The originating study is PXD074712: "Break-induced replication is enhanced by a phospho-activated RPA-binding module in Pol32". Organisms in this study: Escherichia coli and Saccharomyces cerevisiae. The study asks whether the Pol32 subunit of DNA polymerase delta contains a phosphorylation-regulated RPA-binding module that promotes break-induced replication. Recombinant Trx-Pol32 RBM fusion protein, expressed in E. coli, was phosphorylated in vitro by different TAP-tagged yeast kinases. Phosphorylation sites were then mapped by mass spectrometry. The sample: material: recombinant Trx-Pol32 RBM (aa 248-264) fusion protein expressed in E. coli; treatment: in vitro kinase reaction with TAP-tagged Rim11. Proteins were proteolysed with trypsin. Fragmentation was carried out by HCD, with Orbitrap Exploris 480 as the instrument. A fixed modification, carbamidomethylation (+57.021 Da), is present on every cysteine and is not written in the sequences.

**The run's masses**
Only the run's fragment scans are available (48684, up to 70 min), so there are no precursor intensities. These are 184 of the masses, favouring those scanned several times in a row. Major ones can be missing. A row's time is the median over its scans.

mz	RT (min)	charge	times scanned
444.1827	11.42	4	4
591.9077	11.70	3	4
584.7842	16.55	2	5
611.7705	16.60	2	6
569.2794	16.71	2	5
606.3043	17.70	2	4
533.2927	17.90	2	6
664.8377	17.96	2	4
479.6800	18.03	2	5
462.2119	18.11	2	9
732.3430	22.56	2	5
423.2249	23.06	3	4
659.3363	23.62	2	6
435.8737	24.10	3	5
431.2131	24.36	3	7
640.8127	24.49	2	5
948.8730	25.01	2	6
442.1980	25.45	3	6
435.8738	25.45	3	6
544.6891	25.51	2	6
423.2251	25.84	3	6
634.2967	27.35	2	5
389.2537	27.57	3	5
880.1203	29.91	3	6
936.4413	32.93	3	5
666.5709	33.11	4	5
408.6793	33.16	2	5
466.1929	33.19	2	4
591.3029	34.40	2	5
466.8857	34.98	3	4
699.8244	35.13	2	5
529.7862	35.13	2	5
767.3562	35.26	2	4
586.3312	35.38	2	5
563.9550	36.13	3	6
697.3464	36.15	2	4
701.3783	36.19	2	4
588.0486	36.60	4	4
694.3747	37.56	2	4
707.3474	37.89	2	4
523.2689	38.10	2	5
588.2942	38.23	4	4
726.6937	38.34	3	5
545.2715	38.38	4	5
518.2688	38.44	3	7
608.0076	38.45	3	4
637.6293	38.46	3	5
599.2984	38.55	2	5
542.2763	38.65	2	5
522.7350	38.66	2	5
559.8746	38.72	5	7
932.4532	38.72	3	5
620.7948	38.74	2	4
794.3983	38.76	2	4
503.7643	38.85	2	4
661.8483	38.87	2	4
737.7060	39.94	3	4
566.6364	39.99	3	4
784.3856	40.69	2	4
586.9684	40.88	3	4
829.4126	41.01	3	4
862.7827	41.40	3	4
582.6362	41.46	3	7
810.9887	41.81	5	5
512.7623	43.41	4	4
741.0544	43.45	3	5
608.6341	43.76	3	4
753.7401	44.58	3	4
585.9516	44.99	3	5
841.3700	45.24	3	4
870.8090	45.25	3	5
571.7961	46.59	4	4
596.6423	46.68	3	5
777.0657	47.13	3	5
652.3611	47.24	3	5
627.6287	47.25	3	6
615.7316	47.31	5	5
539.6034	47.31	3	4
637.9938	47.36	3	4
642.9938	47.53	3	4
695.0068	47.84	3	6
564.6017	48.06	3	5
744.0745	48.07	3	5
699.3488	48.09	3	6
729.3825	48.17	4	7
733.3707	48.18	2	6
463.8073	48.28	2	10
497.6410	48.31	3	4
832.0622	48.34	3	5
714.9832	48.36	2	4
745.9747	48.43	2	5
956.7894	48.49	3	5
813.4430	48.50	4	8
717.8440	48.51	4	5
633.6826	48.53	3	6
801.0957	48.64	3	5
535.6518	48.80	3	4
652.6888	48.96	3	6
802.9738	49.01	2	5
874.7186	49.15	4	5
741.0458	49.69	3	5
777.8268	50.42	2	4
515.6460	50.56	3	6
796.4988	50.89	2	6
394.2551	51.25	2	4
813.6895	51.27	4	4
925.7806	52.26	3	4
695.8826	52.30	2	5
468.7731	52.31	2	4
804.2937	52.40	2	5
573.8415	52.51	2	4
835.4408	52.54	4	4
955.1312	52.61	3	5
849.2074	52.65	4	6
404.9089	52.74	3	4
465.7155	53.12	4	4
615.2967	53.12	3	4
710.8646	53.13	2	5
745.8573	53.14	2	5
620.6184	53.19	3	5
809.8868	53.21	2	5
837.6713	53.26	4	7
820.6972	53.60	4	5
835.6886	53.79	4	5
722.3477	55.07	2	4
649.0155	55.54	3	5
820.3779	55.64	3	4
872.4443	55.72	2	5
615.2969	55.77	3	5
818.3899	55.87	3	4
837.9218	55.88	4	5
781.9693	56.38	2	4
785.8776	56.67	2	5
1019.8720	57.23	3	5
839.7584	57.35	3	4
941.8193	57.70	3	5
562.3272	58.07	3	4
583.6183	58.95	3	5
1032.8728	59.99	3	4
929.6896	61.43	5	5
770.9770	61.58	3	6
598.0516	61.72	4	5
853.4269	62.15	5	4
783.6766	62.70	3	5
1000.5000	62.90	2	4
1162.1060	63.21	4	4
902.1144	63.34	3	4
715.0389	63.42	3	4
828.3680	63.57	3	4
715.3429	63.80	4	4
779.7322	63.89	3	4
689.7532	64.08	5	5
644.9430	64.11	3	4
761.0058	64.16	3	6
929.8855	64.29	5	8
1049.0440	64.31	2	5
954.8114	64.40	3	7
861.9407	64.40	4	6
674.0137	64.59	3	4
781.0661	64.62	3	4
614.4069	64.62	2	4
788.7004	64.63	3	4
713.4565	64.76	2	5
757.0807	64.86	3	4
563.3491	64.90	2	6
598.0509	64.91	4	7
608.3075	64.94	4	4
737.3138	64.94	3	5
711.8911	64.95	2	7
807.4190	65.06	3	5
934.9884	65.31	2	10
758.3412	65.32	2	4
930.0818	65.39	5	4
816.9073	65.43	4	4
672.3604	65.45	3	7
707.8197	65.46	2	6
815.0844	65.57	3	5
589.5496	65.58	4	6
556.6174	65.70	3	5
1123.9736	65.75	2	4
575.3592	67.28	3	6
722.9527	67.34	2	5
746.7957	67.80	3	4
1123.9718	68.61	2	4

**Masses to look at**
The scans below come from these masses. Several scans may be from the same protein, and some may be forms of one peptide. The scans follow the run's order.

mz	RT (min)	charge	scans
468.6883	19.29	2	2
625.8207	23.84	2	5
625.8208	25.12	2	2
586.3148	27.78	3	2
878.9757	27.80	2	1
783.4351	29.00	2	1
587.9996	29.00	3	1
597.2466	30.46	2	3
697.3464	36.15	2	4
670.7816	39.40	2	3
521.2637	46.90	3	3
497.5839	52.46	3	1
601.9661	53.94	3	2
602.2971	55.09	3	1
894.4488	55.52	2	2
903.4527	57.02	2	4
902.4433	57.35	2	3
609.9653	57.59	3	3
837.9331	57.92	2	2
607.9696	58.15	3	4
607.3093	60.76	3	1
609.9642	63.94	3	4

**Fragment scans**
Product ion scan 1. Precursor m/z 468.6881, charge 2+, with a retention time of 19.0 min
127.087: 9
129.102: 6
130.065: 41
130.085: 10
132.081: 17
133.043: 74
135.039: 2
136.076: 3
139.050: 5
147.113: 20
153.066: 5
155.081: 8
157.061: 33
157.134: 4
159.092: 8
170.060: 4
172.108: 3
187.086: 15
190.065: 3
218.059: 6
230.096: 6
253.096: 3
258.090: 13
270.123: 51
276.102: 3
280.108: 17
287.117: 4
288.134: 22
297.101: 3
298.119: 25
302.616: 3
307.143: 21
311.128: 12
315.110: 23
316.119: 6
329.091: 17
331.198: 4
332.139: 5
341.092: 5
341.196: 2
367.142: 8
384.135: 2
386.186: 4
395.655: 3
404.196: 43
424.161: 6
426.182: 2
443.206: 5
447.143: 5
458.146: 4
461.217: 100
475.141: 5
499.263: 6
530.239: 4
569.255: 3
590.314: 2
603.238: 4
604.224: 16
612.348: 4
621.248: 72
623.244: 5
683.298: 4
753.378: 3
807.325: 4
First choice: EWCGPCK (prob. 0.99)
Labelled peaks:
127.087: 9 (internal GP-CO)
129.102: 6 (y1-H2O)
130.065: 41 (?)
130.085: 10 (y1-NH3)
132.081: 17 (?)
133.043: 74 (C(cam) immonium)
135.039: 2 (?)
136.076: 3 (?)
139.050: 5 (?)
147.113: 20 (y1)
153.066: 5 (?)
155.081: 8 (internal GP)
157.061: 33 (?)
157.134: 4 (?)
159.092: 8 (W immonium)
170.060: 4 (?)
172.108: 3 (?)
187.086: 15 (?)
190.065: 3 (internal CG-CO)
218.059: 6 (internal CG)
230.096: 6 (internal PC-CO)
253.096: 3 (?)
258.090: 13 (internal PC)
270.123: 51 (?)
276.102: 3 (?)
280.108: 17 (?)
287.117: 4 (?)
288.134: 22 (a2)
297.101: 3 (?)
298.119: 25 (b2-H2O)
302.616: 3 (y5-NH3++)
307.143: 21 (y2)
311.128: 12 (y5++)
315.110: 23 (internal CGP)
316.119: 6 (?)
329.091: 17 (?)
331.198: 4 (?)
332.139: 5 (?)
341.092: 5 (?)
341.196: 2 (?)
367.142: 8 (?)
384.135: 2 (?)
386.186: 4 (y3-H2O)
395.655: 3 (y6-NH3++)
404.196: 43 (y3)
424.161: 6 (?)
426.182: 2 (?)
443.206: 5 (y4-H2O)
447.143: 5 (?)
458.146: 4 (b3-H2O)
461.217: 100 (y4)
475.141: 5 (internal CGPC)
499.263: 6 (?)
530.239: 4 (?)
569.255: 3 (?)
590.314: 2 (?)
603.238: 4 (?)
604.224: 16 (y5-NH3)
612.348: 4 (?)
621.248: 72 (y5)
623.244: 5 (?)
683.298: 4 (?)
753.378: 3 (?)
807.325: 4 (y6)

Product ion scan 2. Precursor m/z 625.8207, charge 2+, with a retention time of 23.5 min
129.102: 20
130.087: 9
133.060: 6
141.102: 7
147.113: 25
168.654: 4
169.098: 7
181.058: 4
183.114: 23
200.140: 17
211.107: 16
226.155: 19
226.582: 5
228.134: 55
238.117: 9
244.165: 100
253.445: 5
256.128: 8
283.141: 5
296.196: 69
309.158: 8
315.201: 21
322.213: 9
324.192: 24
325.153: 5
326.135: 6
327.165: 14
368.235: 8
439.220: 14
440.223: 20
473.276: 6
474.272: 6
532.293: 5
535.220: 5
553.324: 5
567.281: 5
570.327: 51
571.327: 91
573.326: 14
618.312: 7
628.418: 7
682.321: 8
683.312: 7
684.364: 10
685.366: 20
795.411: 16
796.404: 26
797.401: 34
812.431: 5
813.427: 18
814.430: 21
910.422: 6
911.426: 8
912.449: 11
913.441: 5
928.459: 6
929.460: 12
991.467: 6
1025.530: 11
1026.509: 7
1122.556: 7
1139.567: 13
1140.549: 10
First choice: LNIDQ(-nh3)NPGTAPK (prob. 0.15); alternatively LN(-nh3)IDQNPGTAPK (prob. 0.15); alternatively another sequence or form (prob. 0.70)
The site of the modification is ambiguous.
Labelled peaks (top candidate):
129.102: 20 (y1-H2O)
130.087: 9 (y1-NH3)
133.060: 6 (?)
141.102: 7 (?)
147.113: 25 (y1)
168.654: 4 (?)
169.098: 7 (?)
181.058: 4 (?)
183.114: 23 (?)
200.140: 17 (a2)
211.107: 16 (b2-NH3)
226.155: 19 (y2-H2O)
226.582: 5 (?)
228.134: 55 (b2)
238.117: 9 (internal PGT-H2O)
244.165: 100 (y2)
253.445: 5 (?)
256.128: 8 (internal PGT)
283.141: 5 (?)
296.196: 69 (?)
309.158: 8 (?)
315.201: 21 (y3)
322.213: 9 (?)
324.192: 24 (b3-NH3)
325.153: 5 (?)
326.135: 6 (?)
327.165: 14 (internal PGTA)
368.235: 8 (?)
439.220: 14 (b4-NH3)
440.223: 20 (?)
473.276: 6 (y5)
474.272: 6 (?)
532.293: 5 (?)
535.220: 5 (?)
553.324: 5 (?)
567.281: 5 (b5)
570.327: 51 (y6)
571.327: 91 (?)
573.326: 14 (?)
618.312: 7 (?)
628.418: 7 (?)
682.321: 8 (?)
683.312: 7 (?)
684.364: 10 (y7)
685.366: 20 (?)
795.411: 16 (y8)
796.404: 26 (?)
797.401: 34 (?)
812.431: 5 (?)
813.427: 18 (?)
814.430: 21 (?)
910.422: 6 (y9)
911.426: 8 (?)
912.449: 11 (?)
913.441: 5 (?)
928.459: 6 (?)
929.460: 12 (?)
991.467: 6 (?)
1025.530: 11 (?)
1026.509: 7 (?)
1122.556: 7 (?)
1139.567: 13 (?)
1140.549: 10 (?)

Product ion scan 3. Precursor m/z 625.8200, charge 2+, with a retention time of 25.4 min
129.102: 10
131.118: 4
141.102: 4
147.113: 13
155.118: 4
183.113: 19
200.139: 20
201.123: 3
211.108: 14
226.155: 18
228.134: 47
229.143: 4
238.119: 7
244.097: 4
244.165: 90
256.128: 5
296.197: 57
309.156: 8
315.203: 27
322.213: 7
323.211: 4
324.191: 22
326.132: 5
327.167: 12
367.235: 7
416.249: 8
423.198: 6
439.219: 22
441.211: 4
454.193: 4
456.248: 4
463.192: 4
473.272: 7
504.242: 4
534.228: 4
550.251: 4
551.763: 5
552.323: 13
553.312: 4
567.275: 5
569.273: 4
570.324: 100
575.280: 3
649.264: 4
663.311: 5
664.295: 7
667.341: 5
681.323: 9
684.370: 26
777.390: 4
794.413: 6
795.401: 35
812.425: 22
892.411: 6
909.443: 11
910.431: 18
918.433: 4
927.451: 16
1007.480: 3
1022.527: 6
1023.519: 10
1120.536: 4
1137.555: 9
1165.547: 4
First choice: no peptide assigned

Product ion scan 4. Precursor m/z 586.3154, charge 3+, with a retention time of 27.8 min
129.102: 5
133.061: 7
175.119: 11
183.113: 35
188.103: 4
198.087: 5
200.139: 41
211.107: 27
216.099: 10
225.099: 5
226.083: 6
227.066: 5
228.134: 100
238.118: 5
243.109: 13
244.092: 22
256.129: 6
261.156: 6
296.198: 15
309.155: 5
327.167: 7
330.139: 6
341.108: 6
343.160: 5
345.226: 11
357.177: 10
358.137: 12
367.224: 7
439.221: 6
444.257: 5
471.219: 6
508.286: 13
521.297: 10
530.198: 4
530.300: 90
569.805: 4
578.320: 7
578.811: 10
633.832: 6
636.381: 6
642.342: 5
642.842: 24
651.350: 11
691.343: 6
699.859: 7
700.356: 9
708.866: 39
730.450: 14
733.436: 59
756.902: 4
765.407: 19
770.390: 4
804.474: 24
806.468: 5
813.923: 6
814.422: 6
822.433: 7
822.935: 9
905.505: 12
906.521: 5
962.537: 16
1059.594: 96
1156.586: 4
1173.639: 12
First choice: LNIDQNPGTAPKYGIR (prob. 0.99)
Labelled peaks:
129.102: 5 (?)
133.061: 7 (?)
175.119: 11 (y1)
183.113: 35 (?)
188.103: 4 (?)
198.087: 5 (?)
200.139: 41 (a2)
211.107: 27 (b2-NH3)
216.099: 10 (internal DQ-CO)
225.099: 5 (?)
226.083: 6 (?)
227.066: 5 (?)
228.134: 100 (b2)
238.118: 5 (internal PGT-H2O)
243.109: 13 (internal QN)
244.092: 22 (internal DQ)
256.129: 6 (internal PGT)
261.156: 6 (?)
296.198: 15 (?)
309.155: 5 (?)
327.167: 7 (internal PGTA)
330.139: 6 (?)
341.108: 6 (?)
343.160: 5 (internal NID)
345.226: 11 (y3)
357.177: 10 (internal IDQ)
358.137: 12 (internal DQN)
367.224: 7 (y6++)
439.221: 6 (b4-NH3)
444.257: 5 (y8-H2O++)
471.219: 6 (internal NIDQ)
508.286: 13 (y4)
521.297: 10 (y10-H2O++)
530.198: 4 (?)
530.300: 90 (y10++)
569.805: 4 (?)
578.320: 7 (y11-H2O++)
578.811: 10 (y11-NH3++)
633.832: 6 (?)
636.381: 6 (y5)
642.342: 5 (y12-H2O++)
642.842: 24 (y12-NH3++)
651.350: 11 (y12++)
691.343: 6 (?)
699.859: 7 (y13-H2O++)
700.356: 9 (y13-NH3++)
708.866: 39 (y13++)
730.450: 14 (?)
733.436: 59 (y6)
756.902: 4 (y14-NH3++)
765.407: 19 (y14++)
770.390: 4 (?)
804.474: 24 (y7)
806.468: 5 (?)
813.923: 6 (y15-NH3++)
814.422: 6 (y15-NH3++ iso1)
822.433: 7 (y15++)
822.935: 9 (y15++ iso1)
905.505: 12 (?)
906.521: 5 (?)
962.537: 16 (y9)
1059.594: 96 (y10)
1156.586: 4 (?)
1173.639: 12 (y11)

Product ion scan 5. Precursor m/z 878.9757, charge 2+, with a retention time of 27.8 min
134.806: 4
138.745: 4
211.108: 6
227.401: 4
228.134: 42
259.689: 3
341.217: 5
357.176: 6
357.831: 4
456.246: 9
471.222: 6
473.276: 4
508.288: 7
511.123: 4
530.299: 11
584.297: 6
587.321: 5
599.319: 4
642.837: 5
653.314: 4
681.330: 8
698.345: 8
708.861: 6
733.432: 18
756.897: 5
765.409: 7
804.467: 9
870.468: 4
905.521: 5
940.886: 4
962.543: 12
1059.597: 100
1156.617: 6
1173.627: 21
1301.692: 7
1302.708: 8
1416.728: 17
The same neutral mass as scan 4, at another charge and at about the same time. Recurring here: that scan's y6, y7, y9, y10, y10++, y11, y13++ and y14++.
First choice: LNIDQNPGTAPKYGIR (prob. 0.90)
Labelled peaks:
134.806: 4 (?)
138.745: 4 (?)
211.108: 6 (b2-NH3)
227.401: 4 (?)
228.134: 42 (b2)
259.689: 3 (?)
341.217: 5 (b3)
357.176: 6 (internal IDQ)
357.831: 4 (?)
456.246: 9 (b4)
471.222: 6 (internal NIDQ)
473.276: 4 (?)
508.288: 7 (y4)
511.123: 4 (?)
530.299: 11 (y10++)
584.297: 6 (b5)
587.321: 5 (y11++)
599.319: 4 (?)
642.837: 5 (y12-NH3++)
653.314: 4 (?)
681.330: 8 (b6-NH3)
698.345: 8 (b6)
708.861: 6 (y13++)
733.432: 18 (y6)
756.897: 5 (y14-NH3++)
765.409: 7 (y14++)
804.467: 9 (y7)
870.468: 4 (precursor-NH3++)
905.521: 5 (y8)
940.886: 4 (?)
962.543: 12 (y9)
1059.597: 100 (y10)
1156.617: 6 (y11-NH3)
1173.627: 21 (y11)
1301.692: 7 (y12)
1302.708: 8 (?)
1416.728: 17 (y13)

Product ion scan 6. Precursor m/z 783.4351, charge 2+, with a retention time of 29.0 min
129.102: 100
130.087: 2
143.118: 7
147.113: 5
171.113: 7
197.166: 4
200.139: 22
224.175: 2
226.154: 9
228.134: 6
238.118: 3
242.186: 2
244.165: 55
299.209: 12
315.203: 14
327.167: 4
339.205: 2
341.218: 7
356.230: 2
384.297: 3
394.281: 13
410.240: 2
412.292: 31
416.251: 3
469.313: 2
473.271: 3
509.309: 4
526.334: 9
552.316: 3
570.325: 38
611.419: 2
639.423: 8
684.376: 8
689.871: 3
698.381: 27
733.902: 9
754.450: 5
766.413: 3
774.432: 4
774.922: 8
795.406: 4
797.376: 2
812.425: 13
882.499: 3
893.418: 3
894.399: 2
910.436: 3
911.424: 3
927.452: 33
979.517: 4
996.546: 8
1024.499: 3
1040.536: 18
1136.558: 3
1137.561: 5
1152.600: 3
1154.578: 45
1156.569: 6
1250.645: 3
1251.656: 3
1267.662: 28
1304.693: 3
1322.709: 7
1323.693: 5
First choice: VAKLNIDQNPGTAPK (prob. 0.99)
Labelled peaks:
129.102: 100 (y1-H2O)
130.087: 2 (y1-NH3)
143.118: 7 (a2)
147.113: 5 (y1)
171.113: 7 (b2)
197.166: 4 (?)
200.139: 22 (internal AK)
224.175: 2 (?)
226.154: 9 (y2-H2O)
228.134: 6 (internal LN)
238.118: 3 (?)
242.186: 2 (internal KL)
244.165: 55 (y2)
299.209: 12 (b3)
315.203: 14 (y3)
327.167: 4 (internal PGTA)
339.205: 2 (?)
341.218: 7 (internal LNI)
356.230: 2 (internal KLN)
384.297: 3 (a4)
394.281: 13 (b4-H2O)
410.240: 2 (?)
412.292: 31 (b4)
416.251: 3 (y4)
469.313: 2 (internal KLNI)
473.271: 3 (y5)
509.309: 4 (b5-NH3)
526.334: 9 (b5)
552.316: 3 (y6-H2O)
570.325: 38 (y6)
611.419: 2 (a6)
639.423: 8 (b6)
684.376: 8 (?)
689.871: 3 (y13-NH3++)
698.381: 27 (y13++)
733.902: 9 (y14++)
754.450: 5 (b7)
766.413: 3 (?)
774.432: 4 (precursor-H2O++)
774.922: 8 (precursor-NH3++)
795.406: 4 (y8-NH3)
797.376: 2 (?)
812.425: 13 (y8)
882.499: 3 (b8)
893.418: 3 (?)
894.399: 2 (?)
910.436: 3 (?)
911.424: 3 (?)
927.452: 33 (y9)
979.517: 4 (b9-NH3)
996.546: 8 (b9)
1024.499: 3 (?)
1040.536: 18 (y10)
1136.558: 3 (?)
1137.561: 5 (y11-NH3)
1152.600: 3 (?)
1154.578: 45 (y11)
1156.569: 6 (?)
1250.645: 3 (y12-NH3)
1251.656: 3 (y12-NH3 iso1)
1267.662: 28 (y12)
1304.693: 3 (b13-H2O)
1322.709: 7 (b13)
1323.693: 5 (?)

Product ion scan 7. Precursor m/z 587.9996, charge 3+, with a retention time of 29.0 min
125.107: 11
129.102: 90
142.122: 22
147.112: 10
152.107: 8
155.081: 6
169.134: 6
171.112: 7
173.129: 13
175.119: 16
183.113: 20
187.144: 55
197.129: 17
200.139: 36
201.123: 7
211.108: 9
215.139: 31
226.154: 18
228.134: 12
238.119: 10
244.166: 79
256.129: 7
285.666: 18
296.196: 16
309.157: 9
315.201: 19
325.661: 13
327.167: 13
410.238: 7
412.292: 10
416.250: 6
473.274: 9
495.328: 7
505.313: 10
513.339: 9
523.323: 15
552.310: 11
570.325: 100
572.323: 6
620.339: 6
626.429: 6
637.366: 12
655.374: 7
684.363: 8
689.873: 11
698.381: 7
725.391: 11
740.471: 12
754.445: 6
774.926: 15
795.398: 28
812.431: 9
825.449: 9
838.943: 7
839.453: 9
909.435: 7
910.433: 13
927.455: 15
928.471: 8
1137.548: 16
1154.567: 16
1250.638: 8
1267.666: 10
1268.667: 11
First choice: LT(-h2o)VAKLNIDQNPGTAPK (prob. 0.20); alternatively LTVAKLNID(-h2o)QNPGTAPK (prob. 0.15); alternatively another sequence or form (prob. 0.65)
The site of the modification is ambiguous.
Labelled peaks (top candidate):
125.107: 11 (?)
129.102: 90 (y1-H2O)
142.122: 22 (?)
147.112: 10 (y1)
152.107: 8 (?)
155.081: 6 (internal PG)
169.134: 6 (a2)
171.112: 7 (internal VA)
173.129: 13 (?)
175.119: 16 (?)
183.113: 20 (internal T(-h2o)V)
187.144: 55 (?)
197.129: 17 (b2)
200.139: 36 (internal AK)
201.123: 7 (?)
211.108: 9 (?)
215.139: 31 (?)
226.154: 18 (y2-H2O)
228.134: 12 (y5-H2O++)
238.119: 10 (internal PGT-H2O)
244.166: 79 (y2)
256.129: 7 (internal PGT)
285.666: 18 (y6++)
296.196: 16 (b3)
309.157: 9 (?)
315.201: 19 (y3)
325.661: 13 (?)
327.167: 13 (internal PGTA)
410.238: 7 (?)
412.292: 10 (internal VAKL)
416.250: 6 (y4)
473.274: 9 (y5)
495.328: 7 (b5)
505.313: 10 (?)
513.339: 9 (?)
523.323: 15 (?)
552.310: 11 (y6-H2O)
570.325: 100 (y6)
572.323: 6 (?)
620.339: 6 (?)
626.429: 6 (?)
637.366: 12 (?)
655.374: 7 (?)
684.363: 8 (y7)
689.873: 11 (y13-NH3++)
698.381: 7 (y13++)
725.391: 11 (y14-NH3++)
740.471: 12 (?)
754.445: 6 (?)
774.926: 15 (y15-NH3++)
795.398: 28 (y8-NH3)
812.431: 9 (y8)
825.449: 9 (?)
838.943: 7 (?)
839.453: 9 (?)
909.435: 7 (y9-H2O)
910.433: 13 (y9-NH3)
927.455: 15 (y9)
928.471: 8 (?)
1137.548: 16 (y11-NH3)
1154.567: 16 (y11)
1250.638: 8 (y12-NH3)
1267.666: 10 (y12)
1268.667: 11 (y12 iso1)

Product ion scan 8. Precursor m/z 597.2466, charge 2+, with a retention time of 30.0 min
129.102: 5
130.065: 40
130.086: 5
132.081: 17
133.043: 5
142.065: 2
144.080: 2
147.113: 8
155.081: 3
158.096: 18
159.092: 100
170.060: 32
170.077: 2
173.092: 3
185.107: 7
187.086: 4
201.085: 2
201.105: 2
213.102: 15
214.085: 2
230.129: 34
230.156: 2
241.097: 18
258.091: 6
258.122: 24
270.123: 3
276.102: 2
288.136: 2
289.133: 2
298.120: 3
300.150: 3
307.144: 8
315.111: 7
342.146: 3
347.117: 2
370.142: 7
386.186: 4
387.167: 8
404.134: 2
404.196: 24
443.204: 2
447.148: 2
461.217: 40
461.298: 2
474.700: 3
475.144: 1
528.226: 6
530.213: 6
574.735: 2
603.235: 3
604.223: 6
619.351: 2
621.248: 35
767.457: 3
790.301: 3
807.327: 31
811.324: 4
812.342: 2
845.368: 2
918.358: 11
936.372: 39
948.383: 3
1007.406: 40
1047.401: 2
Compared with scan 1, the neutral mass is about 257.12 Da heavier. Shared peaks include scan 1's y1, y2, y3, y4, y5 and y6.
First choice: WAEWCGPCK (prob. 0.99)
Labelled peaks:
129.102: 5 (y1-H2O)
130.065: 40 (?)
130.086: 5 (y1-NH3)
132.081: 17 (?)
133.043: 5 (C(cam) immonium)
142.065: 2 (?)
144.080: 2 (?)
147.113: 8 (y1)
155.081: 3 (internal GP)
158.096: 18 (?)
159.092: 100 (W immonium)
170.060: 32 (?)
170.077: 2 (?)
173.092: 3 (?)
185.107: 7 (?)
187.086: 4 (?)
201.085: 2 (?)
201.105: 2 (?)
213.102: 15 (?)
214.085: 2 (?)
230.129: 34 (a2)
230.156: 2 (?)
241.097: 18 (?)
258.091: 6 (internal PC)
258.122: 24 (b2)
270.123: 3 (?)
276.102: 2 (?)
288.136: 2 (?)
289.133: 2 (y2-H2O)
298.120: 3 (?)
300.150: 3 (?)
307.144: 8 (y2)
315.111: 7 (internal CGP)
342.146: 3 (?)
347.117: 2 (internal WC)
370.142: 7 (?)
386.186: 4 (y3-H2O)
387.167: 8 (b3)
404.134: 2 (?)
404.196: 24 (y3)
443.204: 2 (y4-H2O)
447.148: 2 (?)
461.217: 40 (y4)
461.298: 2 (?)
474.700: 3 (?)
475.144: 1 (internal CGPC)
528.226: 6 (?)
530.213: 6 (?)
574.735: 2 (?)
603.235: 3 (?)
604.223: 6 (y5-NH3)
619.351: 2 (?)
621.248: 35 (y5)
767.457: 3 (?)
790.301: 3 (b6)
807.327: 31 (y6)
811.324: 4 (?)
812.342: 2 (?)
845.368: 2 (?)
918.358: 11 (y7-H2O)
936.372: 39 (y7)
948.383: 3 (?)
1007.406: 40 (y8)
1047.401: 2 (?)

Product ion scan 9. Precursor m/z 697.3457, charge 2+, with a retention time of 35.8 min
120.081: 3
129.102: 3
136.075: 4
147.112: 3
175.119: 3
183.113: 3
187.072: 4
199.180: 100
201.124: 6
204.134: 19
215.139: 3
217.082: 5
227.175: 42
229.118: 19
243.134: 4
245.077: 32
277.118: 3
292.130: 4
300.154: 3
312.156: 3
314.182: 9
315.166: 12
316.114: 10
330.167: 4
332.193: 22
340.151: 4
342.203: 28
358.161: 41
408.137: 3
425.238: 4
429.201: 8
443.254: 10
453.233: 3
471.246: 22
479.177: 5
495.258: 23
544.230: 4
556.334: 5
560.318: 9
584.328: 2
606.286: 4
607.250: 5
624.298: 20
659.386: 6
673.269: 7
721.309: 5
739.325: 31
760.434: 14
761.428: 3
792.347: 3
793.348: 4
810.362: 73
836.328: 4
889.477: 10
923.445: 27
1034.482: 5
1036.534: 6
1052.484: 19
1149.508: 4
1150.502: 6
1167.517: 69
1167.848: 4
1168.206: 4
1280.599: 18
First choice: ILDEIADEYQGK (prob. 0.99)
Labelled peaks:
120.081: 3 (?)
129.102: 3 (y1-H2O)
136.075: 4 (Y immonium)
147.112: 3 (y1)
175.119: 3 (?)
183.113: 3 (?)
187.072: 4 (internal AD)
199.180: 100 (a2)
201.124: 6 (internal LD-CO)
204.134: 19 (y2)
215.139: 3 (internal EI-CO)
217.082: 5 (internal DE-CO)
227.175: 42 (b2)
229.118: 19 (internal LD)
243.134: 4 (internal EI)
245.077: 32 (internal DE)
277.118: 3 (?)
292.130: 4 (internal YQ)
300.154: 3 (internal IAD)
312.156: 3 (?)
314.182: 9 (y3-H2O)
315.166: 12 (y3-NH3)
316.114: 10 (internal ADE)
330.167: 4 (?)
332.193: 22 (y3)
340.151: 4 (internal LDE-H2O)
342.203: 28 (b3)
358.161: 41 (internal LDE)
408.137: 3 (internal DEY)
425.238: 4 (?)
429.201: 8 (internal DEIA)
443.254: 10 (?)
453.233: 3 (b4-H2O)
471.246: 22 (b4)
479.177: 5 (internal ADEY)
495.258: 23 (y4)
544.230: 4 (?)
556.334: 5 (a5)
560.318: 9 (?)
584.328: 2 (b5)
606.286: 4 (y5-H2O)
607.250: 5 (?)
624.298: 20 (y5)
659.386: 6 (?)
673.269: 7 (?)
721.309: 5 (y6-H2O)
739.325: 31 (y6)
760.434: 14 (?)
761.428: 3 (?)
792.347: 3 (y7-H2O)
793.348: 4 (?)
810.362: 73 (y7)
836.328: 4 (?)
889.477: 10 (?)
923.445: 27 (y8)
1034.482: 5 (y9-H2O)
1036.534: 6 (?)
1052.484: 19 (y9)
1149.508: 4 (y10-H2O)
1150.502: 6 (?)
1167.517: 69 (y10)
1167.848: 4 (?)
1168.206: 4 (?)
1280.599: 18 (y11)

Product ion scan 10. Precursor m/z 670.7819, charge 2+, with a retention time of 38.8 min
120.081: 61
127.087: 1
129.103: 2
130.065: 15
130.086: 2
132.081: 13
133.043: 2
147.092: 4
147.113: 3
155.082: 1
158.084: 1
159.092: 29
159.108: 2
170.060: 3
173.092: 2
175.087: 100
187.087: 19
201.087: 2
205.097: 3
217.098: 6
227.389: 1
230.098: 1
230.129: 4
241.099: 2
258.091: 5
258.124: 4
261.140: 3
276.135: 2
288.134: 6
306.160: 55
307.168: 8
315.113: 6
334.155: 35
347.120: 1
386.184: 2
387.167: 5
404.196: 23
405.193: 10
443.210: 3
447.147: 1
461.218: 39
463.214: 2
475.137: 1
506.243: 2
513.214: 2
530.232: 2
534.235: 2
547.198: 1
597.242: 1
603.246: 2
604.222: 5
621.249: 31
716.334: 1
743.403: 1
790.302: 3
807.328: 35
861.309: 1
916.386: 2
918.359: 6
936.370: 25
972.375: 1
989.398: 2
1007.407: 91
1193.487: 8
Against scan 8, the neutral mass is about 147.07 Da heavier. The peaks in common include scan 8's y1, y3, y4, y5, y6, y7 and y8. Shifted by that mass: that scan's b2 to 405.193 (b3 here), b3 to 534.235 (b4 here).
First choice: FWAEWCGPCK (prob. 0.99)
Labelled peaks:
120.081: 61 (F immonium)
127.087: 1 (internal GP-CO)
129.103: 2 (y1-H2O)
130.065: 15 (?)
130.086: 2 (y1-NH3)
132.081: 13 (?)
133.043: 2 (C(cam) immonium)
147.092: 4 (?)
147.113: 3 (y1)
155.082: 1 (internal GP)
158.084: 1 (?)
159.092: 29 (W immonium)
159.108: 2 (?)
170.060: 3 (?)
173.092: 2 (internal AE-CO)
175.087: 100 (?)
187.087: 19 (?)
201.087: 2 (internal AE)
205.097: 3 (?)
217.098: 6 (?)
227.389: 1 (?)
230.098: 1 (?)
230.129: 4 (internal WA-CO)
241.099: 2 (?)
258.091: 5 (internal PC)
258.124: 4 (internal WA)
261.140: 3 (?)
276.135: 2 (?)
288.134: 6 (?)
306.160: 55 (a2)
307.168: 8 (?)
315.113: 6 (internal CGP)
334.155: 35 (b2)
347.120: 1 (internal WC)
386.184: 2 (y3-H2O)
387.167: 5 (y3-NH3)
404.196: 23 (y3)
405.193: 10 (b3)
443.210: 3 (y4-H2O)
447.147: 1 (?)
461.218: 39 (y4)
463.214: 2 (?)
475.137: 1 (?)
506.243: 2 (a4)
513.214: 2 (?)
530.232: 2 (?)
534.235: 2 (b4)
547.198: 1 (internal AEWC)
597.242: 1 (y9++)
603.246: 2 (?)
604.222: 5 (y5-NH3)
621.249: 31 (y5)
716.334: 1 (?)
743.403: 1 (?)
790.302: 3 (y6-NH3)
807.328: 35 (y6)
861.309: 1 (?)
916.386: 2 (?)
918.359: 6 (y7-H2O)
936.370: 25 (y7)
972.375: 1 (?)
989.398: 2 (y8-H2O)
1007.407: 91 (y8)
1193.487: 8 (y9)

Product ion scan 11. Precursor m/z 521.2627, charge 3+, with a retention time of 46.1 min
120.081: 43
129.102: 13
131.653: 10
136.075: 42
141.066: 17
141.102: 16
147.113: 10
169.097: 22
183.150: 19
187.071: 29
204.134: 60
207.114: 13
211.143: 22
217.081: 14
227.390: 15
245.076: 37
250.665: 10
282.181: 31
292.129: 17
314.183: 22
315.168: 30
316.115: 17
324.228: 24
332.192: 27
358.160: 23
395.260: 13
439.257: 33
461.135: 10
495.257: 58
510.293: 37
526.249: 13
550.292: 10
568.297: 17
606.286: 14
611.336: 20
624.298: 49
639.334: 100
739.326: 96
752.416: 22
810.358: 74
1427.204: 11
Compared with scan 9, the neutral mass is about 168.09 Da heavier. Shared peaks include that scan's y1, y2, y3, y4, y5, y6 and y7. Shifted by that mass: that scan's b2 to 395.260 (b4 here), b3 to 510.293 (b5 here), b4 to 639.334 (b6 here), b5 to 752.416 (b7 here).
First choice: APILDEIADEYQGK (prob. 0.99)
Labelled peaks:
120.081: 43 (?)
129.102: 13 (y1-H2O)
131.653: 10 (?)
136.075: 42 (Y immonium)
141.066: 17 (?)
141.102: 16 (a2)
147.113: 10 (y1)
169.097: 22 (b2)
183.150: 19 (internal PI-CO)
187.071: 29 (internal AD)
204.134: 60 (y2)
207.114: 13 (?)
211.143: 22 (internal PI)
217.081: 14 (internal DE-CO)
227.390: 15 (?)
245.076: 37 (internal DE)
250.665: 10 (?)
282.181: 31 (b3)
292.129: 17 (internal YQ)
314.183: 22 (y3-H2O)
315.168: 30 (y3-NH3)
316.115: 17 (internal ADE)
324.228: 24 (internal PIL)
332.192: 27 (y3)
358.160: 23 (internal LDE)
395.260: 13 (b4)
439.257: 33 (internal PILD)
461.135: 10 (?)
495.257: 58 (y4)
510.293: 37 (b5)
526.249: 13 (?)
550.292: 10 (?)
568.297: 17 (internal PILDE)
606.286: 14 (y5-H2O)
611.336: 20 (a6)
624.298: 49 (y5)
639.334: 100 (b6)
739.326: 96 (y6)
752.416: 22 (b7)
810.358: 74 (y7)
1427.204: 11 (?)

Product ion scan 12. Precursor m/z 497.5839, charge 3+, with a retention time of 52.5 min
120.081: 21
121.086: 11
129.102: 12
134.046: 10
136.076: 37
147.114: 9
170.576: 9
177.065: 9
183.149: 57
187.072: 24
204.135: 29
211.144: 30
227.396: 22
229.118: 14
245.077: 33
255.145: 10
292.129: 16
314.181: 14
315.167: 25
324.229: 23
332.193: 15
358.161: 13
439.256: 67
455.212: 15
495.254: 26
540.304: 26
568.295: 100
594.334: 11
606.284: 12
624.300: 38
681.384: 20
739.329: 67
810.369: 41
Compared with scan 11, the neutral mass is about 71.04 Da lighter. The peaks in common include scan 11's y1, y2, y3, y4, y5, y6 and y7. Moved by the same mass: scan 11's b3 to 211.144 (b2 here), b4 to 324.229 (b3 here), b5 to 439.256 (b4 here), b6 to 568.295 (b5 here), b7 to 681.384 (b6 here).
First choice: PILDEIADEYQGK (prob. 0.99)
Labelled peaks:
120.081: 21 (?)
121.086: 11 (?)
129.102: 12 (y1-H2O)
134.046: 10 (?)
136.076: 37 (Y immonium)
147.114: 9 (y1)
170.576: 9 (?)
177.065: 9 (?)
183.149: 57 (a2)
187.072: 24 (internal AD)
204.135: 29 (y2)
211.144: 30 (b2)
227.396: 22 (?)
229.118: 14 (internal LD)
245.077: 33 (internal DE)
255.145: 10 (?)
292.129: 16 (internal YQ)
314.181: 14 (y3-H2O)
315.167: 25 (y3-NH3)
324.229: 23 (b3)
332.193: 15 (y3)
358.161: 13 (internal LDE)
439.256: 67 (b4)
455.212: 15 (?)
495.254: 26 (y4)
540.304: 26 (a5)
568.295: 100 (b5)
594.334: 11 (?)
606.284: 12 (y5-H2O)
624.300: 38 (y5)
681.384: 20 (b6)
739.329: 67 (y6)
810.369: 41 (y7)

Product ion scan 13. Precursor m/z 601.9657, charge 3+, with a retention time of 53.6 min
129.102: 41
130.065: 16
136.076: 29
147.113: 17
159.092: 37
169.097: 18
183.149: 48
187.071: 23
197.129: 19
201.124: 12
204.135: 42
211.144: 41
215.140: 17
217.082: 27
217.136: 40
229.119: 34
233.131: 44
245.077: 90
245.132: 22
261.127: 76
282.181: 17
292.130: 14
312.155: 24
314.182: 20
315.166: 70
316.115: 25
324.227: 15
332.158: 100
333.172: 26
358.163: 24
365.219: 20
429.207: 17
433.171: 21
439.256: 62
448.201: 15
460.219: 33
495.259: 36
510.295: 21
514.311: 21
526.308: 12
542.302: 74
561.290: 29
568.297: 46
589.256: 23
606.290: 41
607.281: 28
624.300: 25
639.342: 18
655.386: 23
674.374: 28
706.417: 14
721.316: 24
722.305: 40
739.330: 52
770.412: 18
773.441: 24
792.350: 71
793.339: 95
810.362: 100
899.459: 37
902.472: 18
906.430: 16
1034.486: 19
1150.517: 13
First choice: no reliable match

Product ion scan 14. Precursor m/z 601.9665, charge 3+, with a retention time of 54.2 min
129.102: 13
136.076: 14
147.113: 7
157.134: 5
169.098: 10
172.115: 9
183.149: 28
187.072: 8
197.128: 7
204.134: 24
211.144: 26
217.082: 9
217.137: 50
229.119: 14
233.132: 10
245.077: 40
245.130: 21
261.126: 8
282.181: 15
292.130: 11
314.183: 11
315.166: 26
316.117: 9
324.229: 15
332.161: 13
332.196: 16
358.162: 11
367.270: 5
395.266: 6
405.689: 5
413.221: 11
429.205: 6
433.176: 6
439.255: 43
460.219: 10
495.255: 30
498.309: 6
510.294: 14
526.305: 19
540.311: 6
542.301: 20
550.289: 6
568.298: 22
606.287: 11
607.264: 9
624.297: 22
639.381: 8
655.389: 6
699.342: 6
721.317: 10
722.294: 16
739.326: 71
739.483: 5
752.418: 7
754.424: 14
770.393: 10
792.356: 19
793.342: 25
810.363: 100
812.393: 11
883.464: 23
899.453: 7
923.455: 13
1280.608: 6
First choice: not identified

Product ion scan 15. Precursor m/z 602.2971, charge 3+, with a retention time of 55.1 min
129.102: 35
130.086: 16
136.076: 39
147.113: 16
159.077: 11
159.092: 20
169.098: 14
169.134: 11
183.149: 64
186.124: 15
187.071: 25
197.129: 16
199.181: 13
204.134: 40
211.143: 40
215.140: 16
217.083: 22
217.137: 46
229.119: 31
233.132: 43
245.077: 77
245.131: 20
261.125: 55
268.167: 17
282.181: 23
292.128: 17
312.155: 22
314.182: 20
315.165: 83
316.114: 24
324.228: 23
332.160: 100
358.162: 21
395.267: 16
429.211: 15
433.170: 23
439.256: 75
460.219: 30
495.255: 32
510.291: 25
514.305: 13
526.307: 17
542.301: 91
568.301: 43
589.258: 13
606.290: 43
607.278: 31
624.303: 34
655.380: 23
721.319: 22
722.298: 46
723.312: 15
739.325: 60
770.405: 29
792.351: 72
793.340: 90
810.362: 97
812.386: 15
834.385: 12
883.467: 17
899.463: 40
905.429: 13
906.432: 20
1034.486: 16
First choice: no reliable match

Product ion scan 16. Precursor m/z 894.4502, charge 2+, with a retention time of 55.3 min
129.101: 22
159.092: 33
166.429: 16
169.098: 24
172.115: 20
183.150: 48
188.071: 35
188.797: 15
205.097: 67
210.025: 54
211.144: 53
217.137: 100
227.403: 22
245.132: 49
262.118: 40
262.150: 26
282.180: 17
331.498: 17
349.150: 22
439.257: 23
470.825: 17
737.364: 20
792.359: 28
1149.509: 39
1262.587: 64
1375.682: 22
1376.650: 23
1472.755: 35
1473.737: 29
First choice: MIAPILDEIAD(-h2o)EYQGK (prob. 0.20); alternatively MIAPILDEIADE(-h2o)YQGK (prob. 0.15); alternatively another sequence or form (prob. 0.65)
The site of the modification is ambiguous.
Labelled peaks (top candidate):
129.101: 22 (?)
159.092: 33 (?)
166.429: 16 (?)
169.098: 24 (?)
172.115: 20 (?)
183.150: 48 (?)
188.071: 35 (?)
188.797: 15 (?)
205.097: 67 (?)
210.025: 54 (?)
211.144: 53 (?)
217.137: 100 (a2)
227.403: 22 (?)
245.132: 49 (b2)
262.118: 40 (?)
262.150: 26 (?)
282.180: 17 (internal IAP)
331.498: 17 (?)
349.150: 22 (internal YQG)
439.257: 23 (internal PILD)
470.825: 17 (?)
737.364: 20 (?)
792.359: 28 (y7)
1149.509: 39 (y10)
1262.587: 64 (y11)
1375.682: 22 (y12)
1376.650: 23 (?)
1472.755: 35 (y13)
1473.737: 29 (?)

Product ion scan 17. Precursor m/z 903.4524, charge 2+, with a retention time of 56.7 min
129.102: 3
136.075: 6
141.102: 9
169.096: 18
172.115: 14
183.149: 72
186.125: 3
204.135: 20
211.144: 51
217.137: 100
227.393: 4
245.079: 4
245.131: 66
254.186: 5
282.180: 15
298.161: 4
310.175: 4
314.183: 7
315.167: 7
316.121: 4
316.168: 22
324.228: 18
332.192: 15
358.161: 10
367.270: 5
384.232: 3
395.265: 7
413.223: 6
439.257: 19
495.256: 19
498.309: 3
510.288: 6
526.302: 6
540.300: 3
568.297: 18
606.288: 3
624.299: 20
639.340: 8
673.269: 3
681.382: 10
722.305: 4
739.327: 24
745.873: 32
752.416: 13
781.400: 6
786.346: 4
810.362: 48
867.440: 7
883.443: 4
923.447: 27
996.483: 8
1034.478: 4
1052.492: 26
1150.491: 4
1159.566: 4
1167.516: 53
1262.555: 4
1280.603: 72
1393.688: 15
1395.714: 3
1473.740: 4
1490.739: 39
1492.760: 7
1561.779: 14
Compared with scan 11, the neutral mass is about 244.12 Da heavier. Recurring here: that scan's y2, y3, y4, y5, y6 and y7. Moved by the same mass: that scan's b2 to 413.223 (b4 here), b3 to 526.302 (b5 here).
First choice: MIAPILDEIADEYQGK (prob. 0.99)
Labelled peaks:
129.102: 3 (y1-H2O)
136.075: 6 (Y immonium)
141.102: 9 (internal AP-CO)
169.096: 18 (internal AP)
172.115: 14 (?)
183.149: 72 (internal PI-CO)
186.125: 3 (y2-H2O)
204.135: 20 (y2)
211.144: 51 (internal PI)
217.137: 100 (a2)
227.393: 4 (?)
245.079: 4 (internal DE)
245.131: 66 (b2)
254.186: 5 (?)
282.180: 15 (internal IAP)
298.161: 4 (b3-H2O)
310.175: 4 (?)
314.183: 7 (y3-H2O)
315.167: 7 (y3-NH3)
316.121: 4 (?)
316.168: 22 (b3)
324.228: 18 (internal PIL)
332.192: 15 (y3)
358.161: 10 (internal LDE)
367.270: 5 (?)
384.232: 3 (?)
395.265: 7 (internal IAPI)
413.223: 6 (b4)
439.257: 19 (internal PILD)
495.256: 19 (y4)
498.309: 3 (a5)
510.288: 6 (?)
526.302: 6 (b5)
540.300: 3 (?)
568.297: 18 (internal PILDE)
606.288: 3 (y5-H2O)
624.299: 20 (y5)
639.340: 8 (?)
673.269: 3 (?)
681.382: 10 (internal PILDEI)
722.305: 4 (y6-NH3)
739.327: 24 (y6)
745.873: 32 (y13++)
752.416: 13 (?)
781.400: 6 (y14++)
786.346: 4 (?)
810.362: 48 (y7)
867.440: 7 (?)
883.443: 4 (?)
923.447: 27 (y8)
996.483: 8 (?)
1034.478: 4 (y9-H2O)
1052.492: 26 (y9)
1150.491: 4 (y10-NH3)
1159.566: 4 (?)
1167.516: 53 (y10)
1262.555: 4 (?)
1280.603: 72 (y11)
1393.688: 15 (y12)
1395.714: 3 (?)
1473.740: 4 (?)
1490.739: 39 (y13)
1492.760: 7 (?)
1561.779: 14 (y14)

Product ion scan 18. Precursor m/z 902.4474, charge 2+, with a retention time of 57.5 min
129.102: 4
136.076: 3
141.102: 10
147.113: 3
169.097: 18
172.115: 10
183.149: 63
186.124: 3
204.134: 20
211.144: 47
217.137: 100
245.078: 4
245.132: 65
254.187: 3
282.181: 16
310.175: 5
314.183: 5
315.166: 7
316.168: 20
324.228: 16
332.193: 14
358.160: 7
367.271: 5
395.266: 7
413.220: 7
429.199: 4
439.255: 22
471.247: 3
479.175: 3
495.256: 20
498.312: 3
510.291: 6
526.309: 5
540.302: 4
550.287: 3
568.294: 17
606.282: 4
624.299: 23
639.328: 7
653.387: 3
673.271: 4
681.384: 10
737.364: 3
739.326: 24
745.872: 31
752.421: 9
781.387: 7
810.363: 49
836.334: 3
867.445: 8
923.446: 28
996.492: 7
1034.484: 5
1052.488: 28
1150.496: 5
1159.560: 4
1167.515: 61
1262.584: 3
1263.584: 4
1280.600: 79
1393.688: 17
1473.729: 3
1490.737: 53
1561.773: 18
First choice: unidentified

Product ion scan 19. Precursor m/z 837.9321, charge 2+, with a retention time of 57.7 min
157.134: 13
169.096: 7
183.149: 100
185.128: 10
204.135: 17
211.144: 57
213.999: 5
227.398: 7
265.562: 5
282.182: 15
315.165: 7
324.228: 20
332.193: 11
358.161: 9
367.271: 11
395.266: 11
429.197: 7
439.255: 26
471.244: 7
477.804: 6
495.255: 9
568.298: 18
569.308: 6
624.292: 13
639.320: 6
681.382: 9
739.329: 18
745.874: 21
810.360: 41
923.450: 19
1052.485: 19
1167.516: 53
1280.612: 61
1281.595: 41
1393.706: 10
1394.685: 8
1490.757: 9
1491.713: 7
Against scan 11, the neutral mass is about 113.08 Da heavier. Recurring here: scan 11's y2, y3, y4, y5, y6 and y7. Shifted by that mass: that scan's b2 to 282.182 (b3 here), b3 to 395.266 (b4 here).
First choice: IAPILDEIADEYQGK (prob. 0.99)
Labelled peaks:
157.134: 13 (a2)
169.096: 7 (internal AP)
183.149: 100 (internal PI-CO)
185.128: 10 (b2)
204.135: 17 (y2)
211.144: 57 (internal PI)
213.999: 5 (?)
227.398: 7 (?)
265.562: 5 (?)
282.182: 15 (b3)
315.165: 7 (y3-NH3)
324.228: 20 (internal PIL)
332.193: 11 (y3)
358.161: 9 (internal LDE)
367.271: 11 (a4)
395.266: 11 (b4)
429.197: 7 (internal DEIA)
439.255: 26 (internal PILD)
471.244: 7 (internal ILDE)
477.804: 6 (?)
495.255: 9 (y4)
568.298: 18 (internal PILDE)
569.308: 6 (?)
624.292: 13 (y5)
639.320: 6 (?)
681.382: 9 (internal PILDEI)
739.329: 18 (y6)
745.874: 21 (y13++)
810.360: 41 (y7)
923.450: 19 (y8)
1052.485: 19 (y9)
1167.516: 53 (y10)
1280.612: 61 (y11)
1281.595: 41 (?)
1393.706: 10 (y12)
1394.685: 8 (?)
1490.757: 9 (y13)
1491.713: 7 (?)

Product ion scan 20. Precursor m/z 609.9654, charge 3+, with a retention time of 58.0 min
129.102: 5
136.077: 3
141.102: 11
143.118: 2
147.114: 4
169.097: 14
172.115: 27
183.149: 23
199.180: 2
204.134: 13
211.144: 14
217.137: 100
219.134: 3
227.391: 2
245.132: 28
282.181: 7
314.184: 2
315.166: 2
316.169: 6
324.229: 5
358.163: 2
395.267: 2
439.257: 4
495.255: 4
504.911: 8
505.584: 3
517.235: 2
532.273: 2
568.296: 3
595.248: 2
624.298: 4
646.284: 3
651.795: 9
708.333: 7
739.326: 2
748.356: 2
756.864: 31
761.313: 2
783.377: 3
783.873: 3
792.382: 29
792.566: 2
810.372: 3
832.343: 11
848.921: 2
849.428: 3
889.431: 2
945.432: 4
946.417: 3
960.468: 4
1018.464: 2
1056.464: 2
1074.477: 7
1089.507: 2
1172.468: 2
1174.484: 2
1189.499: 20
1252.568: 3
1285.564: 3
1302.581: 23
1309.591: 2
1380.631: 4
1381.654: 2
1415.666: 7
Against scan 17, this peptide measures about 21.98 Da heavier. The peaks in common include that scan's b2, b3, y2, y4 and y5. Moved by the same mass: scan 17's y6 to 761.313, y7 to 832.343, y8 to 945.432, y9 to 1074.477, y10 to 1189.499.
First choice: MIAPILDEIADEYQGK plus a sodium ion in place of a proton (+21.982 Da), site not determined (prob. 0.90)
Labelled peaks:
129.102: 5 (y1-H2O)
136.077: 3 (Y immonium)
141.102: 11 (internal AP-CO)
143.118: 2 (?)
147.114: 4 (y1)
169.097: 14 (internal AP)
172.115: 27 (?)
183.149: 23 (internal PI-CO)
199.180: 2 (?)
204.134: 13 (y2)
211.144: 14 (internal PI)
217.137: 100 (a2)
219.134: 3 (?)
227.391: 2 (?)
245.132: 28 (b2)
282.181: 7 (internal IAP)
314.184: 2 (y3-H2O)
315.166: 2 (y3-NH3)
316.169: 6 (b3)
324.229: 5 (internal PIL)
358.163: 2 (internal LDE)
395.267: 2 (internal IAPI)
439.257: 4 (internal PILD)
495.255: 4 (y4)
504.911: 8 (y13+++)
505.584: 3 (?)
517.235: 2 (?)
532.273: 2 (?)
568.296: 3 (internal PILDE)
595.248: 2 (y10++)
624.298: 4 (y5)
646.284: 3 (?)
651.795: 9 (y11++)
708.333: 7 (y12++)
739.326: 2 (?)
748.356: 2 (y13-NH3++)
756.864: 31 (y13++)
761.313: 2 (y6)
783.377: 3 (y14-H2O++)
783.873: 3 (y14-NH3++)
792.382: 29 (y14++)
792.566: 2 (?)
810.372: 3 (?)
832.343: 11 (y7)
848.921: 2 (y15++)
849.428: 3 (y15++ iso1)
889.431: 2 (?)
945.432: 4 (y8)
946.417: 3 (?)
960.468: 4 (?)
1018.464: 2 (?)
1056.464: 2 (y9-H2O)
1074.477: 7 (y9)
1089.507: 2 (?)
1172.468: 2 (y10-NH3)
1174.484: 2 (?)
1189.499: 20 (y10)
1252.568: 3 (?)
1285.564: 3 (y11-NH3)
1302.581: 23 (y11)
1309.591: 2 (?)
1380.631: 4 (?)
1381.654: 2 (?)
1415.666: 7 (y12)

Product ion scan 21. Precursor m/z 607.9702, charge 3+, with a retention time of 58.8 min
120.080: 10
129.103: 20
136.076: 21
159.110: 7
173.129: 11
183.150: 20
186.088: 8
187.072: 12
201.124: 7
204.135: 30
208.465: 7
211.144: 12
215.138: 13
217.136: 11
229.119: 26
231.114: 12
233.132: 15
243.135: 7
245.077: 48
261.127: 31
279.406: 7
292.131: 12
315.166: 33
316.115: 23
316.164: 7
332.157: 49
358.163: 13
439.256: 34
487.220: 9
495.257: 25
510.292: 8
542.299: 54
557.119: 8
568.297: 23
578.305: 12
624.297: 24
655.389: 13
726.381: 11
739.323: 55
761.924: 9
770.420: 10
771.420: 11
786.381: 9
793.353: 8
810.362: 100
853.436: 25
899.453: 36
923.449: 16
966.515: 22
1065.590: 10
Relative to scan 17, the neutral mass is about 16.00 Da heavier. Recurring here: scan 17's y2, y4, y5, y6, y7 and y8. Moved by the same mass: scan 17's b2 to 261.127, b5 to 542.299.
First choice: M(ox)IAPILDEIADEYQGK (prob. 0.99)
Labelled peaks:
120.080: 10 (?)
129.103: 20 (y1-H2O)
136.076: 21 (Y immonium)
159.110: 7 (?)
173.129: 11 (?)
183.150: 20 (internal PI-CO)
186.088: 8 (internal QG)
187.072: 12 (internal AD)
201.124: 7 (internal LD-CO)
204.135: 30 (y2)
208.465: 7 (?)
211.144: 12 (internal PI)
215.138: 13 (internal EI-CO)
217.136: 11 (?)
229.119: 26 (internal LD)
231.114: 12 (?)
233.132: 15 (a2)
243.135: 7 (internal EI)
245.077: 48 (internal DE)
261.127: 31 (b2)
279.406: 7 (?)
292.131: 12 (internal YQ)
315.166: 33 (y3-NH3)
316.115: 23 (internal ADE)
316.164: 7 (?)
332.157: 49 (?)
358.163: 13 (internal LDE)
439.256: 34 (internal PILD)
487.220: 9 (?)
495.257: 25 (y4)
510.292: 8 (?)
542.299: 54 (b5)
557.119: 8 (?)
568.297: 23 (internal PILDE)
578.305: 12 (?)
624.297: 24 (y5)
655.389: 13 (b6)
726.381: 11 (?)
739.323: 55 (y6)
761.924: 9 (?)
770.420: 10 (b7)
771.420: 11 (?)
786.381: 9 (?)
793.353: 8 (?)
810.362: 100 (y7)
853.436: 25 (?)
899.453: 36 (b8)
923.449: 16 (y8)
966.515: 22 (?)
1065.590: 10 (?)

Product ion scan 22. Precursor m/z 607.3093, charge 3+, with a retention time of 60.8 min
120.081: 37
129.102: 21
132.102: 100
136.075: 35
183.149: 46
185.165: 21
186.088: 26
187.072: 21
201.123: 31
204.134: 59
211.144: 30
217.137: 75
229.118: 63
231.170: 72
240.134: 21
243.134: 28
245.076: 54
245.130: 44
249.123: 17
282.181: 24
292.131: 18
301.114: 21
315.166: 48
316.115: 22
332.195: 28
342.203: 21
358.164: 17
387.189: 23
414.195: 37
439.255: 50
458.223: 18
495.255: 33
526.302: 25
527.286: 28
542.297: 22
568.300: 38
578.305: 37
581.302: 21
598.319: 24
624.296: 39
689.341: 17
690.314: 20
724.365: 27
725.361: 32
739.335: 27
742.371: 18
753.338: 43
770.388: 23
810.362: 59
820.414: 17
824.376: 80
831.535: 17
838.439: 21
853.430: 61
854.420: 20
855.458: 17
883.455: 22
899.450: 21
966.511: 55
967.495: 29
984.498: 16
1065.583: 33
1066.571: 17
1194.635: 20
First choice: none found

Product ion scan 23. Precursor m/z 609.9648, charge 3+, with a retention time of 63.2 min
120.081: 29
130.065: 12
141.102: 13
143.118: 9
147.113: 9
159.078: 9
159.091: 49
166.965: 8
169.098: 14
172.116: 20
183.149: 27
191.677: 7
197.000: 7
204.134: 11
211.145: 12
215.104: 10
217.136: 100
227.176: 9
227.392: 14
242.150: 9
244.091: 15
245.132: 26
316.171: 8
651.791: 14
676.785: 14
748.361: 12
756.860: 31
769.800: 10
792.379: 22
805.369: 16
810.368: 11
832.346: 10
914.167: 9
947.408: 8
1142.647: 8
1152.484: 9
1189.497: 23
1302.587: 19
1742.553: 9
First choice: MIAPILDEIADEYQGK plus a sodium ion in place of a proton (+21.982 Da), site not determined (prob. 0.40); alternatively another sequence or form (prob. 0.60)
Labelled peaks:
120.081: 29 (?)
130.065: 12 (?)
141.102: 13 (internal AP-CO)
143.118: 9 (?)
147.113: 9 (y1)
159.078: 9 (?)
159.091: 49 (?)
166.965: 8 (?)
169.098: 14 (internal AP)
172.116: 20 (?)
183.149: 27 (internal PI-CO)
191.677: 7 (?)
197.000: 7 (?)
204.134: 11 (y2)
211.145: 12 (internal PI)
215.104: 10 (?)
217.136: 100 (a2)
227.176: 9 (internal IL)
227.392: 14 (?)
242.150: 9 (?)
244.091: 15 (?)
245.132: 26 (b2)
316.171: 8 (b3)
651.791: 14 (y11++)
676.785: 14 (?)
748.361: 12 (y13-NH3++)
756.860: 31 (y13++)
769.800: 10 (?)
792.379: 22 (y14++)
805.369: 16 (?)
810.368: 11 (y7)
832.346: 10 (?)
914.167: 9 (?)
947.408: 8 (?)
1142.647: 8 (?)
1152.484: 9 (?)
1189.497: 23 (y10)
1302.587: 19 (y11)
1742.553: 9 (?)

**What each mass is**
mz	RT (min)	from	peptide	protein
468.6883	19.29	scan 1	EWCGPCK	trxA
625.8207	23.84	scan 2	LNIDQ(-nh3)NPGTAPK (only a guess)	trxA, if the peptide is right
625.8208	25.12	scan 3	unlabelled	-
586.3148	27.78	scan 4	LNIDQNPGTAPKYGIR	trxA
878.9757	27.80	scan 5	LNIDQNPGTAPKYGIR	trxA
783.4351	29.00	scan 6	VAKLNIDQNPGTAPK	trxA
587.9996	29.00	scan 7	LT(-h2o)VAKLNIDQNPGTAPK (only a guess)	trxA, if the peptide is right
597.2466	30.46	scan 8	WAEWCGPCK	trxA
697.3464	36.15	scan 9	ILDEIADEYQGK	trxA
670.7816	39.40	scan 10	FWAEWCGPCK	trxA
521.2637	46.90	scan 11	APILDEIADEYQGK	trxA
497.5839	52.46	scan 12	PILDEIADEYQGK	trxA
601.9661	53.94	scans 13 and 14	unlabelled	-
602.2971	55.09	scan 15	unlabelled	-
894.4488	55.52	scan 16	MIAPILDEIAD(-h2o)EYQGK (only a guess)	trxA, if the peptide is right
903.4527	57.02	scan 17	MIAPILDEIADEYQGK	trxA
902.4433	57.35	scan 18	unlabelled	-
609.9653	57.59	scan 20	MIAPILDEIADEYQGK with a sodium ion in place of a proton (+21.982 Da) (unlocalised)	trxA
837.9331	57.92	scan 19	IAPILDEIADEYQGK	trxA
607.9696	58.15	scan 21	M(ox)IAPILDEIADEYQGK	trxA
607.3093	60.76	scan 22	unlabelled	-
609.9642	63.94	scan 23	MIAPILDEIADEYQGK + a sodium ion in place of a proton (+21.982 Da) (site open) (only a guess)	trxA, if the peptide is right

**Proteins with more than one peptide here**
- Scans 1, 4, 5, 6, 8, 9, 10, 11, 12, 17, 19, 20 and 21: 10 peptides of Thioredoxin 1 (trxA, P0AA27). These scans cover residues 28-53 and 56-74 of its 109 residues. Scans 2, 7, 16 and 23 may belong here too.